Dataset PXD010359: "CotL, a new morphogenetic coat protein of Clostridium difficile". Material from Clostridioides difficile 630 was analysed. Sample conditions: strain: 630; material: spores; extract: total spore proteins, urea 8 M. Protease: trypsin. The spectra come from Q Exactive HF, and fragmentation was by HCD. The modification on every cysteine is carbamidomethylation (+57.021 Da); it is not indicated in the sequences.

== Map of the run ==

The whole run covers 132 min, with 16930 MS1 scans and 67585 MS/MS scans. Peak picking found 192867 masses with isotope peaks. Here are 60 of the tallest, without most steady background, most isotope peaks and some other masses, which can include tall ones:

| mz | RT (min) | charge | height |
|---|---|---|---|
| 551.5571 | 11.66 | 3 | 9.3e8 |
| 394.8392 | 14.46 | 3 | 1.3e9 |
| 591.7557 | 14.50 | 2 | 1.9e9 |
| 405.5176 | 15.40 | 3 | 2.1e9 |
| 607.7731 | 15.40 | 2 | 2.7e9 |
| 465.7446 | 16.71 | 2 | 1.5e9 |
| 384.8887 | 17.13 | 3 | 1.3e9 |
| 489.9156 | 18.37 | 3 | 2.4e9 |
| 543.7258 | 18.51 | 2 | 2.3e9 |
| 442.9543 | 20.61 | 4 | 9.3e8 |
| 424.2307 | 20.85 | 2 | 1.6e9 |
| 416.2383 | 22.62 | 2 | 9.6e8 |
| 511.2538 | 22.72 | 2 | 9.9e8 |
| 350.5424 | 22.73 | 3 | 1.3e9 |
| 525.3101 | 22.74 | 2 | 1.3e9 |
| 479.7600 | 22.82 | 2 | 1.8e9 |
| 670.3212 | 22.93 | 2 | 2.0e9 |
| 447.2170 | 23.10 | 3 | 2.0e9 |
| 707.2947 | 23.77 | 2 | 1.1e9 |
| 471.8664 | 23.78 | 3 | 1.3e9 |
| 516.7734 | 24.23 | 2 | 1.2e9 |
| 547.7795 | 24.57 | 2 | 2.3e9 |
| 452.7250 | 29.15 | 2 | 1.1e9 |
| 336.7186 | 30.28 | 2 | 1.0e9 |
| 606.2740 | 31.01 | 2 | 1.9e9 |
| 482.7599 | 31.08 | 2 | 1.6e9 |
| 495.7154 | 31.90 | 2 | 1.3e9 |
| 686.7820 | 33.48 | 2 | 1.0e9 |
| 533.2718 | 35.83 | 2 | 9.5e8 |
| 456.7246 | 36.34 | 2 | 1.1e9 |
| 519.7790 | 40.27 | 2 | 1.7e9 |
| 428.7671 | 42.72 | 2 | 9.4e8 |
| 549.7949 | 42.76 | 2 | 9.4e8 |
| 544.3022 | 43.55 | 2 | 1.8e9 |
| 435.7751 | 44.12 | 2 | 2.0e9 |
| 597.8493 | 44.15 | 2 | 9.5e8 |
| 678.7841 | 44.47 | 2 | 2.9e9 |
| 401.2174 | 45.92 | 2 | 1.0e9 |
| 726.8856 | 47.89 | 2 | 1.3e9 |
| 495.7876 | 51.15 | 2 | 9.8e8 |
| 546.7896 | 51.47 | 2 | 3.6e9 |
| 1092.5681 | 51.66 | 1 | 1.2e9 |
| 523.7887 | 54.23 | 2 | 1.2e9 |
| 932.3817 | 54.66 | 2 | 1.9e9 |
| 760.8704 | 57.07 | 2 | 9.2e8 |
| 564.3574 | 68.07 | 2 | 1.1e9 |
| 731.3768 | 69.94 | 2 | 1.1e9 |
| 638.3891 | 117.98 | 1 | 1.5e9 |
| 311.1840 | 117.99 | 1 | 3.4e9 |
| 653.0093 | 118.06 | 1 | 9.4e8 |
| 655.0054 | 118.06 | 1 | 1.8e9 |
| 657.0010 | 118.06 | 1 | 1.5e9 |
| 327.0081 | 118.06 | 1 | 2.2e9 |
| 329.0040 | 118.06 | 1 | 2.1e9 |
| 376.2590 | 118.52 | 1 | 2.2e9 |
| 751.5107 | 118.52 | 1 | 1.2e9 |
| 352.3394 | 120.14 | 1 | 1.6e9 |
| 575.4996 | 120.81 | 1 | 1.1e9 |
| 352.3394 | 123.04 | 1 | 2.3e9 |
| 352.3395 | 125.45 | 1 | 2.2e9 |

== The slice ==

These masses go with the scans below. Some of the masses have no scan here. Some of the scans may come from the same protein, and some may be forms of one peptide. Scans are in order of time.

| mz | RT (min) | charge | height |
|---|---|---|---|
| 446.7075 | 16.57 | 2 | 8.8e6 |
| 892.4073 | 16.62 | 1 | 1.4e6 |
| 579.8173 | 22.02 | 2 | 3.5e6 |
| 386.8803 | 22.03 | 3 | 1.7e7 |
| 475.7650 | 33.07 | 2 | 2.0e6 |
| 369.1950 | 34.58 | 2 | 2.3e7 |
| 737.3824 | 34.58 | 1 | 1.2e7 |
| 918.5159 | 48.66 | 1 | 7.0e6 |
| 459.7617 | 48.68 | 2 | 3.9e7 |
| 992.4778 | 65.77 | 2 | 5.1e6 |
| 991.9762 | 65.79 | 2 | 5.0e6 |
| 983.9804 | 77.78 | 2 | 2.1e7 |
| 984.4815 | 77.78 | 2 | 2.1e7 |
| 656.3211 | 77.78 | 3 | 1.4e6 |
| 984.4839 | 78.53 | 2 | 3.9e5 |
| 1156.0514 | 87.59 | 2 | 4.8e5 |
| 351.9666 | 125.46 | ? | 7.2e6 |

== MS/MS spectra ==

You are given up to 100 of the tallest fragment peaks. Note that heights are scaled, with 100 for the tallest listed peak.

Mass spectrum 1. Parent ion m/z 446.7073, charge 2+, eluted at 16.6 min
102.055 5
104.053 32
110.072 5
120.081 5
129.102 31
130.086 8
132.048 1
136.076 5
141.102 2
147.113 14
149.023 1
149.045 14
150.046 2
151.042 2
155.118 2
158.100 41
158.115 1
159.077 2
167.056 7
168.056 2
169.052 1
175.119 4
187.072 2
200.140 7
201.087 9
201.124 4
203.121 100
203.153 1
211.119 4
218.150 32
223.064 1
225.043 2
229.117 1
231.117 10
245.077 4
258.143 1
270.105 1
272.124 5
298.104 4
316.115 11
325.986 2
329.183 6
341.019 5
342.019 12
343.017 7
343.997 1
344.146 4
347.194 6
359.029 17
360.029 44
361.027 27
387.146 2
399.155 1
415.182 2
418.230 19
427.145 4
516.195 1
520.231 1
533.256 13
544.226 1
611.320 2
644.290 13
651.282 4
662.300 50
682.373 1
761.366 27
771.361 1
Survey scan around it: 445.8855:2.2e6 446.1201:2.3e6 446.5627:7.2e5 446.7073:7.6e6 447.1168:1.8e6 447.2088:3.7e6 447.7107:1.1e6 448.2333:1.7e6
Explained peaks: 102.06 (imm. E) | 104.05 (imm. M) | 129.10 (y(1)-18) | 130.09 (y(1)-17) | 147.11 (y(1)) | 159.08 (DA-28 internal) | 187.07 (DA internal) | 200.14 (y(2)-18) | 201.09 (AE internal) | 201.12 (y(2)-17) | 203.12 (a(2)) | 218.15 (y(2)) | 229.12 (VE internal) | 231.12 (b(2)) | 245.08 (ED internal) | 272.12 (AEA internal) | 298.10 (EDA-18 internal) | 316.12 (EDA internal) | 329.18 (y(3)-18) | 344.15 (VED internal) | 347.19 (y(3)) | 415.18 (VEDA internal) | 418.23 (y(4)) | 533.26 (y(5)) | 644.29 (y(6)-18) | 662.30 (y(6)) | 761.37 (y(7))
Top hit: MVEDAEAK
Chance of being right: 99%
From: UPF0145 protein CD630_17110 (CD630_17110, Q186R7)

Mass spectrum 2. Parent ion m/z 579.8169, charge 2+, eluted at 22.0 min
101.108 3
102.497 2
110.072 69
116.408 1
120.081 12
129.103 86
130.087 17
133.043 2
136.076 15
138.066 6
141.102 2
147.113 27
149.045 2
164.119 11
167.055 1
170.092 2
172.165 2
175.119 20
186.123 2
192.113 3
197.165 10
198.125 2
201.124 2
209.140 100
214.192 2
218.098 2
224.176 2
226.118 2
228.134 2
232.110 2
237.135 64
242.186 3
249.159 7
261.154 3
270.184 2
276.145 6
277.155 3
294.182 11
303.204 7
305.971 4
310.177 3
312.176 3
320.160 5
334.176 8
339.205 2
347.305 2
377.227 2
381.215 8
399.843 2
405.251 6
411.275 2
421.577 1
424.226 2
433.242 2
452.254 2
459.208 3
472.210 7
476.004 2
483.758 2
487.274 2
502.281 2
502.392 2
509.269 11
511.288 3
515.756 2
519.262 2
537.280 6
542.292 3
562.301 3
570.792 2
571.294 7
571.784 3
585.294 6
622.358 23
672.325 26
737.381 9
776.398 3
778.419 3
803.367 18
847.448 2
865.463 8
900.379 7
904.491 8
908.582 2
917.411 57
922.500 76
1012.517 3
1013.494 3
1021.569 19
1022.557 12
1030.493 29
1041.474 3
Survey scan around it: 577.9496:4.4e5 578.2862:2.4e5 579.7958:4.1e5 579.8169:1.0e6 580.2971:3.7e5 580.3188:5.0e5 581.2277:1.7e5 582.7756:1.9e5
Explained peaks: 101.11 (imm. K) | 110.07 (imm. H) | 120.08 (imm. F) | 129.10 (y(1)-18) | 130.09 (y(1)-17) | 147.11 (y(1)) | 186.12 (GK internal) | 209.14 (a(2)) | 237.14 (b(2)) | 276.15 (b(3)-18) | 277.16 (y(2)-17) | 294.18 (y(2)) | 381.22 (y(3)) | 424.23 (b(9)-18^2+) | 433.24 (y(8)^2+) | 452.25 (y(4)) | 502.28 (y(10)-18^2+) | 509.27 (y(5)) | 511.29 (y(10)^2+) | 519.26 (b(5)-18) | 537.28 (b(5)) | 622.36 (y(6)) | 737.38 (y(7)) | 778.42 (b(8)) | 847.45 (b(9)-18) | 865.46 (b(9)) | 904.49 (y(9)-18) | 922.50 (y(9)) | 1012.52 (b(10)) | 1021.57 (y(10))
Top hit: HVGKDIGASFK
Chance of being right: 99%
From: UPF0145 protein CD630_17110 (CD630_17110, Q186R7)

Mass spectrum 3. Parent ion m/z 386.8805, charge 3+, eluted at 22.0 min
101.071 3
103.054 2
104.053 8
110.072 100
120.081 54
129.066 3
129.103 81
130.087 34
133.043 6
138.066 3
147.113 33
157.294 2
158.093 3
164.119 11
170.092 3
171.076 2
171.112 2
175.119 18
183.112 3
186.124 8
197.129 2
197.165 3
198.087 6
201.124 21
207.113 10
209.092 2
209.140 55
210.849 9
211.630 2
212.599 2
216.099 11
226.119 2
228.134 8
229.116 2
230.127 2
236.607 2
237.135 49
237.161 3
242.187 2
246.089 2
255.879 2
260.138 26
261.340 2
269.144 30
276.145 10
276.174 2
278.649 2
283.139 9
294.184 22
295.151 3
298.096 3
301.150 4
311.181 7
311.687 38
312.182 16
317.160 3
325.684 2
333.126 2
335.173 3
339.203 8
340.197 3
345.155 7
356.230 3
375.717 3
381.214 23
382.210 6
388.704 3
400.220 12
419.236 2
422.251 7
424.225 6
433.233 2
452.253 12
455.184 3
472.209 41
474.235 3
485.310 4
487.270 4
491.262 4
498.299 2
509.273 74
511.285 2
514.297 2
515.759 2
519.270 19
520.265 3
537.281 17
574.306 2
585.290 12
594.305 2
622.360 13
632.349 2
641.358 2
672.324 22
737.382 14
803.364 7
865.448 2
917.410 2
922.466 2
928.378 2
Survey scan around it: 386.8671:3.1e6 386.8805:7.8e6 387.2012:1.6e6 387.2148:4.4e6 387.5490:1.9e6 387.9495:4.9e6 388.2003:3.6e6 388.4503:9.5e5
Same neutral mass as scan 2, at another charge and at about the same time. Recurring here: that scan's y(1), y(2), y(3), y(4), y(5), y(6), y(7) and y(10)^2+.
Explained peaks: 101.07 (GA-28 internal) | 110.07 (imm. H) | 120.08 (imm. F) | 129.07 (GA internal) | 129.10 (y(1)-18) | 130.09 (y(1)-17) | 147.11 (y(1)) | 171.11 (IG internal) | 186.12 (GK internal) | 198.09 (GAS-18 internal) | 209.14 (a(2)) | 211.63 (b(4)^2+) | 216.10 (GAS internal) | 237.14 (b(2)) | 260.14 (b(5)-18^2+) | 269.14 (b(5)^2+) | 276.15 (b(3)-18) | 276.17 (y(2)-18) | 294.18 (y(2)) | 301.15 (GKD internal) | 311.69 (y(6)^2+) | 325.68 (b(6)^2+) | 381.21 (y(3)) | 400.22 (VGKD internal) | 422.25 (b(4)) | 424.23 (b(9)-18^2+) | 433.23 (b(9)^2+) | 452.25 (y(4)) | 491.26 (y(5)-18) | 509.27 (y(5)) | 511.29 (y(10)^2+) | 519.27 (b(5)-18) | 537.28 (b(5)) | 622.36 (y(6)) | 632.35 (b(6)-18) | 737.38 (y(7)) | 865.45 (b(9))
Top hit: HVGKDIGASFK
Chance of being right: 99%
From: UPF0145 protein CD630_17110 (CD630_17110, Q186R7)

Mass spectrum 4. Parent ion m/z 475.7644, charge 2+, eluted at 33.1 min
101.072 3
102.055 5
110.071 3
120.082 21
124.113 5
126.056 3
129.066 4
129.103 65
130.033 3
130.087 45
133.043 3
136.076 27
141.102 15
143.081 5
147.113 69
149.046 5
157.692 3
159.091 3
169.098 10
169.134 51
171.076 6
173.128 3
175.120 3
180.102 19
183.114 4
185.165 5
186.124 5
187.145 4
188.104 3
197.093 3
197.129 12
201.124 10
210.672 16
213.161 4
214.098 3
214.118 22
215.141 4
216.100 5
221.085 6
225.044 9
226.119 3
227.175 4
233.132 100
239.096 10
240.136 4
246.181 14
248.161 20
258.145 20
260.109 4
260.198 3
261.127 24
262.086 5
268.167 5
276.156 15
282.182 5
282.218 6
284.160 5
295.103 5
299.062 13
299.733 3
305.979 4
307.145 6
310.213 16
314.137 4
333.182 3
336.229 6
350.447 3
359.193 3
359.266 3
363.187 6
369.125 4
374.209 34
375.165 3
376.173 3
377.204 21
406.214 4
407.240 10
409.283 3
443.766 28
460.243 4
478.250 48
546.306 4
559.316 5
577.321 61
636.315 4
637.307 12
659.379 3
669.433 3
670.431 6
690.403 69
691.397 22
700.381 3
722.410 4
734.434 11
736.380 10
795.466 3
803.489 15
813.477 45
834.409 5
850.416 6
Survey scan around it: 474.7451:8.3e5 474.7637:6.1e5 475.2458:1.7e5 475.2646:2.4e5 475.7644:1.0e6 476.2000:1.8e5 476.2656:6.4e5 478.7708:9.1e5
Explained peaks: 102.06 (imm. E) | 129.10 (y(1)-18) | 130.09 (y(1)-17) | 147.11 (y(1)) | 173.13 (VT-28 internal) | 183.11 (VT-18 internal) | 185.17 (IV-28 internal) | 197.13 (b(2)-64) | 201.12 (VT internal) | 213.16 (IV internal) | 227.18 (LI internal) | 233.13 (a(2)) | 258.15 (y(2)-18) | 261.13 (b(2)) | 276.16 (y(2)) | 310.21 (b(3)-64) | 359.19 (y(3)-18) | 374.21 (b(3)) | 377.20 (y(3)) | 409.28 (b(4)-64) | 443.77 (parent-64^2+) | 460.24 (y(4)-18) | 478.25 (y(4)) | 577.32 (y(5)) | 690.40 (y(6)) | 803.49 (y(7))
Top hit: M[Oxidation]LIVTTEK
Chance of being right: 99%
From: UPF0145 protein CD630_17110 (CD630_17110, Q186R7)

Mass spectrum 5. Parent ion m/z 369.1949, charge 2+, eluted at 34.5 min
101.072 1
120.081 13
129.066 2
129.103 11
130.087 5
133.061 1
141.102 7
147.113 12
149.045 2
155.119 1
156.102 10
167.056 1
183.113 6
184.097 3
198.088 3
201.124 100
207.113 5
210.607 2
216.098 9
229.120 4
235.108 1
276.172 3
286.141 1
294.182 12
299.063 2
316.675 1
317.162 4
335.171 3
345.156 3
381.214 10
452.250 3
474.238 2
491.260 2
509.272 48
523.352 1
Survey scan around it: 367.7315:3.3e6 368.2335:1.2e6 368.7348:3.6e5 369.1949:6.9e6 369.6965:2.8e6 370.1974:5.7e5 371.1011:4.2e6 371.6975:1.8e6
Against scan 2, the neutral mass is about 421.24 Da lighter. Recurring here: scan 2's y(1), y(2), y(3), y(4) and y(5).
Explained peaks: 101.07 (GA-28 internal) | 120.08 (imm. F) | 129.07 (GA internal) | 129.10 (y(1)-18) | 130.09 (y(1)-17) | 147.11 (y(1)) | 198.09 (GAS-18 internal) | 201.12 (a(2)) | 207.11 (SF-28 internal) | 216.10 (GAS internal) | 229.12 (b(2)) | 235.11 (SF internal) | 276.17 (y(2)-18) | 286.14 (b(3)) | 294.18 (y(2)) | 381.21 (y(3)) | 452.25 (y(4)) | 491.26 (y(5)-18) | 509.27 (y(5))
Top hit: DIGASFK
Chance of being right: 99%
From: UPF0145 protein CD630_17110 (CD630_17110, Q186R7)

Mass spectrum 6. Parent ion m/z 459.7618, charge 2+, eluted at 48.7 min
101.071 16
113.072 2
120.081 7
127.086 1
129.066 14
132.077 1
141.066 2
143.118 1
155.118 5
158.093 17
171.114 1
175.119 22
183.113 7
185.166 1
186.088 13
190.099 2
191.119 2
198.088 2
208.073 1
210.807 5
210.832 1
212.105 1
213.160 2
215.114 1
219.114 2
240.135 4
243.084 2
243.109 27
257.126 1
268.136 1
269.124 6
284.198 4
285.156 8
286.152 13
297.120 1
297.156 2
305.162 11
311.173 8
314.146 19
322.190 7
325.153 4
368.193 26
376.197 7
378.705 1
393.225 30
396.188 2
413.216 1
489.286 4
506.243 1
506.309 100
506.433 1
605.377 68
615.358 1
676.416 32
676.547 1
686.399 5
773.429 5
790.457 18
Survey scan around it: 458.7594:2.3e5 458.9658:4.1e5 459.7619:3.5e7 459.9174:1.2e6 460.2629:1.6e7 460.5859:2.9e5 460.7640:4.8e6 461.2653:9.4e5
Explained peaks: 101.07 (a(2)) | 120.08 (imm. F) | 129.07 (b(2)) | 143.12 (AV-28 internal) | 158.09 (y(1)-17) | 171.11 (AV internal) | 175.12 (y(1)) | 185.17 (VI-28 internal) | 186.09 (AN internal) | 191.12 (AF-28 internal) | 213.16 (VI internal) | 215.11 (a(3)) | 219.11 (AF internal) | 243.11 (b(3)) | 257.13 (ANA internal) | 284.20 (AVI internal) | 285.16 (NAV internal) | 286.15 (a(4)) | 297.12 (b(4)-17) | 305.16 (y(2)-17) | 314.15 (b(4)) | 322.19 (y(2)) | 376.20 (y(3)-17) | 393.23 (y(3)) | 396.19 (b(5)-17) | 413.22 (b(5)) | 489.29 (y(4)-17) | 506.31 (y(4)) | 605.38 (y(5)) | 676.42 (y(6)) | 773.43 (y(7)-17) | 790.46 (y(7))
Top hit: GANAVIAFR
Chance of being right: 99%
From: UPF0145 protein CD630_17110 (CD630_17110, Q186R7)

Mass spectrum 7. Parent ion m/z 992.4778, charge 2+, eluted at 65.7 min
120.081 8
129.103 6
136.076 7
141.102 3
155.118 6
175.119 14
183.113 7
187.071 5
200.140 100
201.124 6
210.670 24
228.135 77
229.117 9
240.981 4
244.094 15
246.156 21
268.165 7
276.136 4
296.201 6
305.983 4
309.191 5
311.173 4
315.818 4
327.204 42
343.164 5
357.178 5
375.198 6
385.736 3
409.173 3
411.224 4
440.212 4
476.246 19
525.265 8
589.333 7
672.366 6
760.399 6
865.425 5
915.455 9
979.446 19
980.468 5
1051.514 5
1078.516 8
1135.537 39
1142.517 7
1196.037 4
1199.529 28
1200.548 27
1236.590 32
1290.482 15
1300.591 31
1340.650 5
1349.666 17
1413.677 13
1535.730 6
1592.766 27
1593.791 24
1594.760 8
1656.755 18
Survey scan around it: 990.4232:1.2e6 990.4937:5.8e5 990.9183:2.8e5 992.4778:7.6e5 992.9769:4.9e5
Explained peaks: 136.08 (imm. Y) | 175.12 (y(1)) | 187.07 (GE internal) | 200.14 (a(2)) | 228.14 (b(2)) | 244.09 (NE internal) | 246.16 (y(2)) | 309.19 (b(3)-18) | 327.20 (b(3)) | 343.16 (VGGE internal) | 357.18 (GGEL internal) | 375.20 (y(3)) | 476.25 (y(4)) | 589.33 (y(5)) | 672.37 (y(6)-64) | 865.43 (y(7)) | 915.46 (y(8)-64) | 979.45 (y(8)) | 1078.52 (y(9)-64) | 1135.54 (y(10)-64) | 1142.52 (y(9)) | 1199.53 (y(10)) | 1236.59 (y(11)-64) | 1300.59 (y(11)) | 1349.67 (y(12)-64) | 1413.68 (y(12)) | 1535.73 (y(14)-64) | 1592.77 (y(15)-64) | 1656.76 (y(15))
Top hit: NLVGGELTGYNEM[Oxidation]LTEAR as its M+1 isotope
Chance of being right: 99%
From: UPF0145 protein CD630_17110 (CD630_17110, Q186R7)

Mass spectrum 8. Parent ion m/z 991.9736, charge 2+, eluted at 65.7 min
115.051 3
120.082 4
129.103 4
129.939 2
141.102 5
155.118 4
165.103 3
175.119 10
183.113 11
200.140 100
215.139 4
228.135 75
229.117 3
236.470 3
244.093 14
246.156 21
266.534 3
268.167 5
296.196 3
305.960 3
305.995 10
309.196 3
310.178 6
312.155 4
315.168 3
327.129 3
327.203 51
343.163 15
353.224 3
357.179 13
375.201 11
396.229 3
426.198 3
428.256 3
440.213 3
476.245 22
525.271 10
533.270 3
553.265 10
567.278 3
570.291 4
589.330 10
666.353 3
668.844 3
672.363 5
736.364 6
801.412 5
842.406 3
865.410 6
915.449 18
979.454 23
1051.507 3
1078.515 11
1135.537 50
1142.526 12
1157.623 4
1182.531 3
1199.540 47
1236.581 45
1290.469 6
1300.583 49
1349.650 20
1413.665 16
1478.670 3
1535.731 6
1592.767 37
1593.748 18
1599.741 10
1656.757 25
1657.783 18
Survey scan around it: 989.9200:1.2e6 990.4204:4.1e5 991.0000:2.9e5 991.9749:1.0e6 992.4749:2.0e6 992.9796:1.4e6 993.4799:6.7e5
Explained peaks: 115.05 (GG internal) | 175.12 (y(1)) | 200.14 (a(2)) | 215.14 (LT internal) | 228.14 (b(2)) | 244.09 (NE internal) | 246.16 (y(2)) | 309.20 (b(3)-18) | 310.18 (b(3)-17) | 327.20 (b(3)) | 343.16 (VGGE internal) | 357.18 (GGEL internal) | 375.20 (y(3)) | 476.25 (y(4)) | 553.27 (b(6)-17) | 570.29 (b(6)) | 589.33 (y(5)) | 666.35 (b(7)-17) | 736.36 (y(6)) | 801.41 (y(7)-64) | 865.41 (y(7)) | 915.45 (y(8)-64) | 979.45 (y(8)) | 1078.52 (y(9)-64) | 1135.54 (y(10)-64) | 1142.53 (y(9)) | 1182.53 (y(10)-17) | 1199.54 (y(10)) | 1236.58 (y(11)-64) | 1300.58 (y(11)) | 1413.67 (y(12)) | 1535.73 (y(14)-64) | 1592.77 (y(15)-64) | 1599.74 (y(14)) | 1656.76 (y(15))
Top hit: NLVGGELTGYNEM[Oxidation]LTEAR
Chance of being right: 99%
From: UPF0145 protein CD630_17110 (CD630_17110, Q186R7)

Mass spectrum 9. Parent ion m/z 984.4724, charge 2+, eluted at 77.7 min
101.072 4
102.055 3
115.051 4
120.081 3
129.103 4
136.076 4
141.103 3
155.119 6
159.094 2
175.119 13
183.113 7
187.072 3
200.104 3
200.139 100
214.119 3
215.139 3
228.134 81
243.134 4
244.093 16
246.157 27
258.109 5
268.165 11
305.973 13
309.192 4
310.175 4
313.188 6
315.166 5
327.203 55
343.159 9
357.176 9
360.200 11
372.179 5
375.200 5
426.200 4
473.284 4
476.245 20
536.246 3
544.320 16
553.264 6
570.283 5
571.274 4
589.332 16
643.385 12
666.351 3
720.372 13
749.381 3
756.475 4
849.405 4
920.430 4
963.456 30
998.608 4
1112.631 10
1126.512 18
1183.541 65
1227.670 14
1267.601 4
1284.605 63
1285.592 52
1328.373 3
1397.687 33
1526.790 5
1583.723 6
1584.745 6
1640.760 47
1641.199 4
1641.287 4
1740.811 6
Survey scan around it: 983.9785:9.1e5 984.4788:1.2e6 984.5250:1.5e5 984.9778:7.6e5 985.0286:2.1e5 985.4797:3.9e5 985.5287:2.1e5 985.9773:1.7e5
Explained peaks: 102.06 (imm. E) | 115.05 (GG internal) | 136.08 (imm. Y) | 175.12 (y(1)) | 187.07 (GE internal) | 200.14 (a(2)) | 214.12 (VGG internal) | 215.14 (LT internal) | 228.13 (b(2)) | 243.13 (EL internal) | 244.09 (NE internal) | 246.16 (y(2)) | 309.19 (b(3)-18) | 310.18 (b(3)-17) | 327.20 (b(3)) | 343.16 (VGGE internal) | 357.18 (GGEL internal) | 375.20 (y(3)) | 476.25 (y(4)) | 553.26 (b(6)-17) | 570.28 (b(6)) | 589.33 (y(5)) | 666.35 (b(7)-17) | 720.37 (y(6)) | 849.41 (y(7)) | 963.46 (y(8)) | 1126.51 (y(9)) | 1183.54 (y(10)) | 1284.61 (y(11)) | 1397.69 (y(12)) | 1583.72 (y(14)) | 1640.76 (y(15))
Top hit: NLVGGELTGYNEMLTEAR as its M+1 isotope
Chance of being right: 90%
From: UPF0145 protein CD630_17110 (CD630_17110, Q186R7)

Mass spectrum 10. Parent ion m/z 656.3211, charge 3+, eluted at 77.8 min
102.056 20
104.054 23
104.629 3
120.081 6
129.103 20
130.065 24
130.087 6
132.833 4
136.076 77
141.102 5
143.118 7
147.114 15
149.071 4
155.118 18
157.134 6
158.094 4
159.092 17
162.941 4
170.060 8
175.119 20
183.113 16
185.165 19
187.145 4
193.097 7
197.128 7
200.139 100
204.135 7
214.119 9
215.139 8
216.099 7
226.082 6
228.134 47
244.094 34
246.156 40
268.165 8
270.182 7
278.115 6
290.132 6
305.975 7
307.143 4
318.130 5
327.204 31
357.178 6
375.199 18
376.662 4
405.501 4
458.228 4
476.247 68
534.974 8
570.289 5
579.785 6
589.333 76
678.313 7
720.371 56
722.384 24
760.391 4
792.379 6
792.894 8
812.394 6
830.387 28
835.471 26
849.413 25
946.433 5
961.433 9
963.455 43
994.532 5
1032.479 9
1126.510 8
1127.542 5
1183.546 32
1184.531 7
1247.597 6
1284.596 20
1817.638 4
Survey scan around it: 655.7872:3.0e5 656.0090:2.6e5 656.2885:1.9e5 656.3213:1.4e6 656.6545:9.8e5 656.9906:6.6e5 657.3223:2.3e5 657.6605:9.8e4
Compared with scan 8, this peptide measures about 15.99 Da lighter. Recurring here: scan 8's b(2), b(3), b(6), y(1), y(2), y(3), y(4) and y(5). Shifted by that mass: scan 8's y(6) to 720.37, y(7) to 849.41, y(8) to 963.46, y(9) to 1126.51, y(10) to 1183.55.
Explained peaks: 102.06 (imm. E) | 104.05 (imm. M) | 136.08 (imm. Y) | 158.09 (y(1)-17) | 175.12 (y(1)) | 187.15 (LT-28 internal) | 197.13 (LT-18 internal) | 200.14 (a(2)) | 214.12 (VGG internal) | 215.14 (LT internal) | 216.10 (NE-28 internal) | 226.08 (NE-18 internal) | 228.13 (b(2)) | 244.09 (NE internal) | 246.16 (y(2)) | 270.18 (LVG internal) | 278.12 (YN internal) | 327.20 (b(3)) | 357.18 (GGEL internal) | 375.20 (y(3)) | 458.23 (y(4)-18) | 476.25 (y(4)) | 570.29 (b(6)) | 589.33 (y(5)) | 720.37 (y(6)) | 792.38 (y(14)^2+) | 849.41 (y(7)) | 946.43 (y(8)-17) | 963.46 (y(8)) | 1126.51 (y(9)) | 1183.55 (y(10)) | 1247.60 (b(12)) | 1284.60 (y(11))
Top hit: NLVGGELTGYNEMLTEAR
Chance of being right: 99%
From: UPF0145 protein CD630_17110 (CD630_17110, Q186R7)

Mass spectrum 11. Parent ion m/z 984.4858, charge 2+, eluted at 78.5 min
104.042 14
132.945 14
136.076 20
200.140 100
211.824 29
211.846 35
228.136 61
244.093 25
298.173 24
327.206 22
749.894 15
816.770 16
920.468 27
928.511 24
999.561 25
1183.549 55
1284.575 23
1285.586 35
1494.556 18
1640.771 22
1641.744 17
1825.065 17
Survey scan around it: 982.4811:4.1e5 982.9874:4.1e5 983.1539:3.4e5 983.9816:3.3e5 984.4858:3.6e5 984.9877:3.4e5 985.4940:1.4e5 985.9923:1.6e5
Explained peaks: 136.08 (imm. Y) | 200.14 (a(2)) | 228.14 (b(2)) | 244.09 (NE internal) | 327.21 (b(3)) | 1183.55 (y(10)) | 1640.77 (y(15))
Top hit: NLVGGELTGYNEMLTEAR as its M+1 isotope
Chance of being right: 60%
From: UPF0145 protein CD630_17110 (CD630_17110, Q186R7), if the peptide is right

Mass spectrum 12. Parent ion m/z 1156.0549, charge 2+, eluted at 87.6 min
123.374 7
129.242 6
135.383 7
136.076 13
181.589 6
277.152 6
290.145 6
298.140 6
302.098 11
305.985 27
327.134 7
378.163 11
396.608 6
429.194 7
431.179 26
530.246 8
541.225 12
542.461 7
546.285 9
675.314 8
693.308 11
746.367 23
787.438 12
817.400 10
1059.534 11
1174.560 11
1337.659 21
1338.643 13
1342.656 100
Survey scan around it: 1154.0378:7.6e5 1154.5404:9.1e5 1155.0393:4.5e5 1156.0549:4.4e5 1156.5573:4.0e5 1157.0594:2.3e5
Explained peaks: no ion series assigned
Top hit: unassigned

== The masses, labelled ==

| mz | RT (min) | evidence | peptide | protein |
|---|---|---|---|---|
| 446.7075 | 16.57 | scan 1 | MVEDAEAK | CD630_17110 |
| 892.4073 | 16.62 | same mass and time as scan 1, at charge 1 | MVEDAEAK | CD630_17110 |
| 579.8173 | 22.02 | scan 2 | HVGKDIGASFK | CD630_17110 |
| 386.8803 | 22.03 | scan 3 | HVGKDIGASFK | CD630_17110 |
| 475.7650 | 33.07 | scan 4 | M[Oxidation]LIVTTEK | CD630_17110 |
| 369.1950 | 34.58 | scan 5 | DIGASFK | CD630_17110 |
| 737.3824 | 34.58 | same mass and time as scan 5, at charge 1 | DIGASFK | CD630_17110 |
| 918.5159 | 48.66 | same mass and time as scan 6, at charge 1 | GANAVIAFR | CD630_17110 |
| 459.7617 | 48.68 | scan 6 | GANAVIAFR | CD630_17110 |
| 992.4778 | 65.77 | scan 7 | NLVGGELTGYNEM[Oxidation]LTEAR as its M+1 isotope | CD630_17110 |
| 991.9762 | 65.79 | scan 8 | NLVGGELTGYNEM[Oxidation]LTEAR | CD630_17110 |
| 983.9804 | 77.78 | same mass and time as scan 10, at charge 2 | NLVGGELTGYNEMLTEAR | CD630_17110 |
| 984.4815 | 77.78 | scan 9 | NLVGGELTGYNEMLTEAR as its M+1 isotope | CD630_17110 |
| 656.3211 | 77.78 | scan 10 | NLVGGELTGYNEMLTEAR | CD630_17110 |
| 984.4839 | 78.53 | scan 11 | NLVGGELTGYNEMLTEAR as its M+1 isotope (uncertain) | CD630_17110, if the peptide is right |
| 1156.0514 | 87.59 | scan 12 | no label | - |
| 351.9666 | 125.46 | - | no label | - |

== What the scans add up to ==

- Scans 1, 2, 3, 4, 5, 6, 7, 8, 9 and 10: 6 peptides of UPF0145 protein CD630_17110 (CD630_17110, Q186R7). These scans cover residues 1-8, 30-58 and 65-81 of its 112 residues. Scan 11 may belong here too.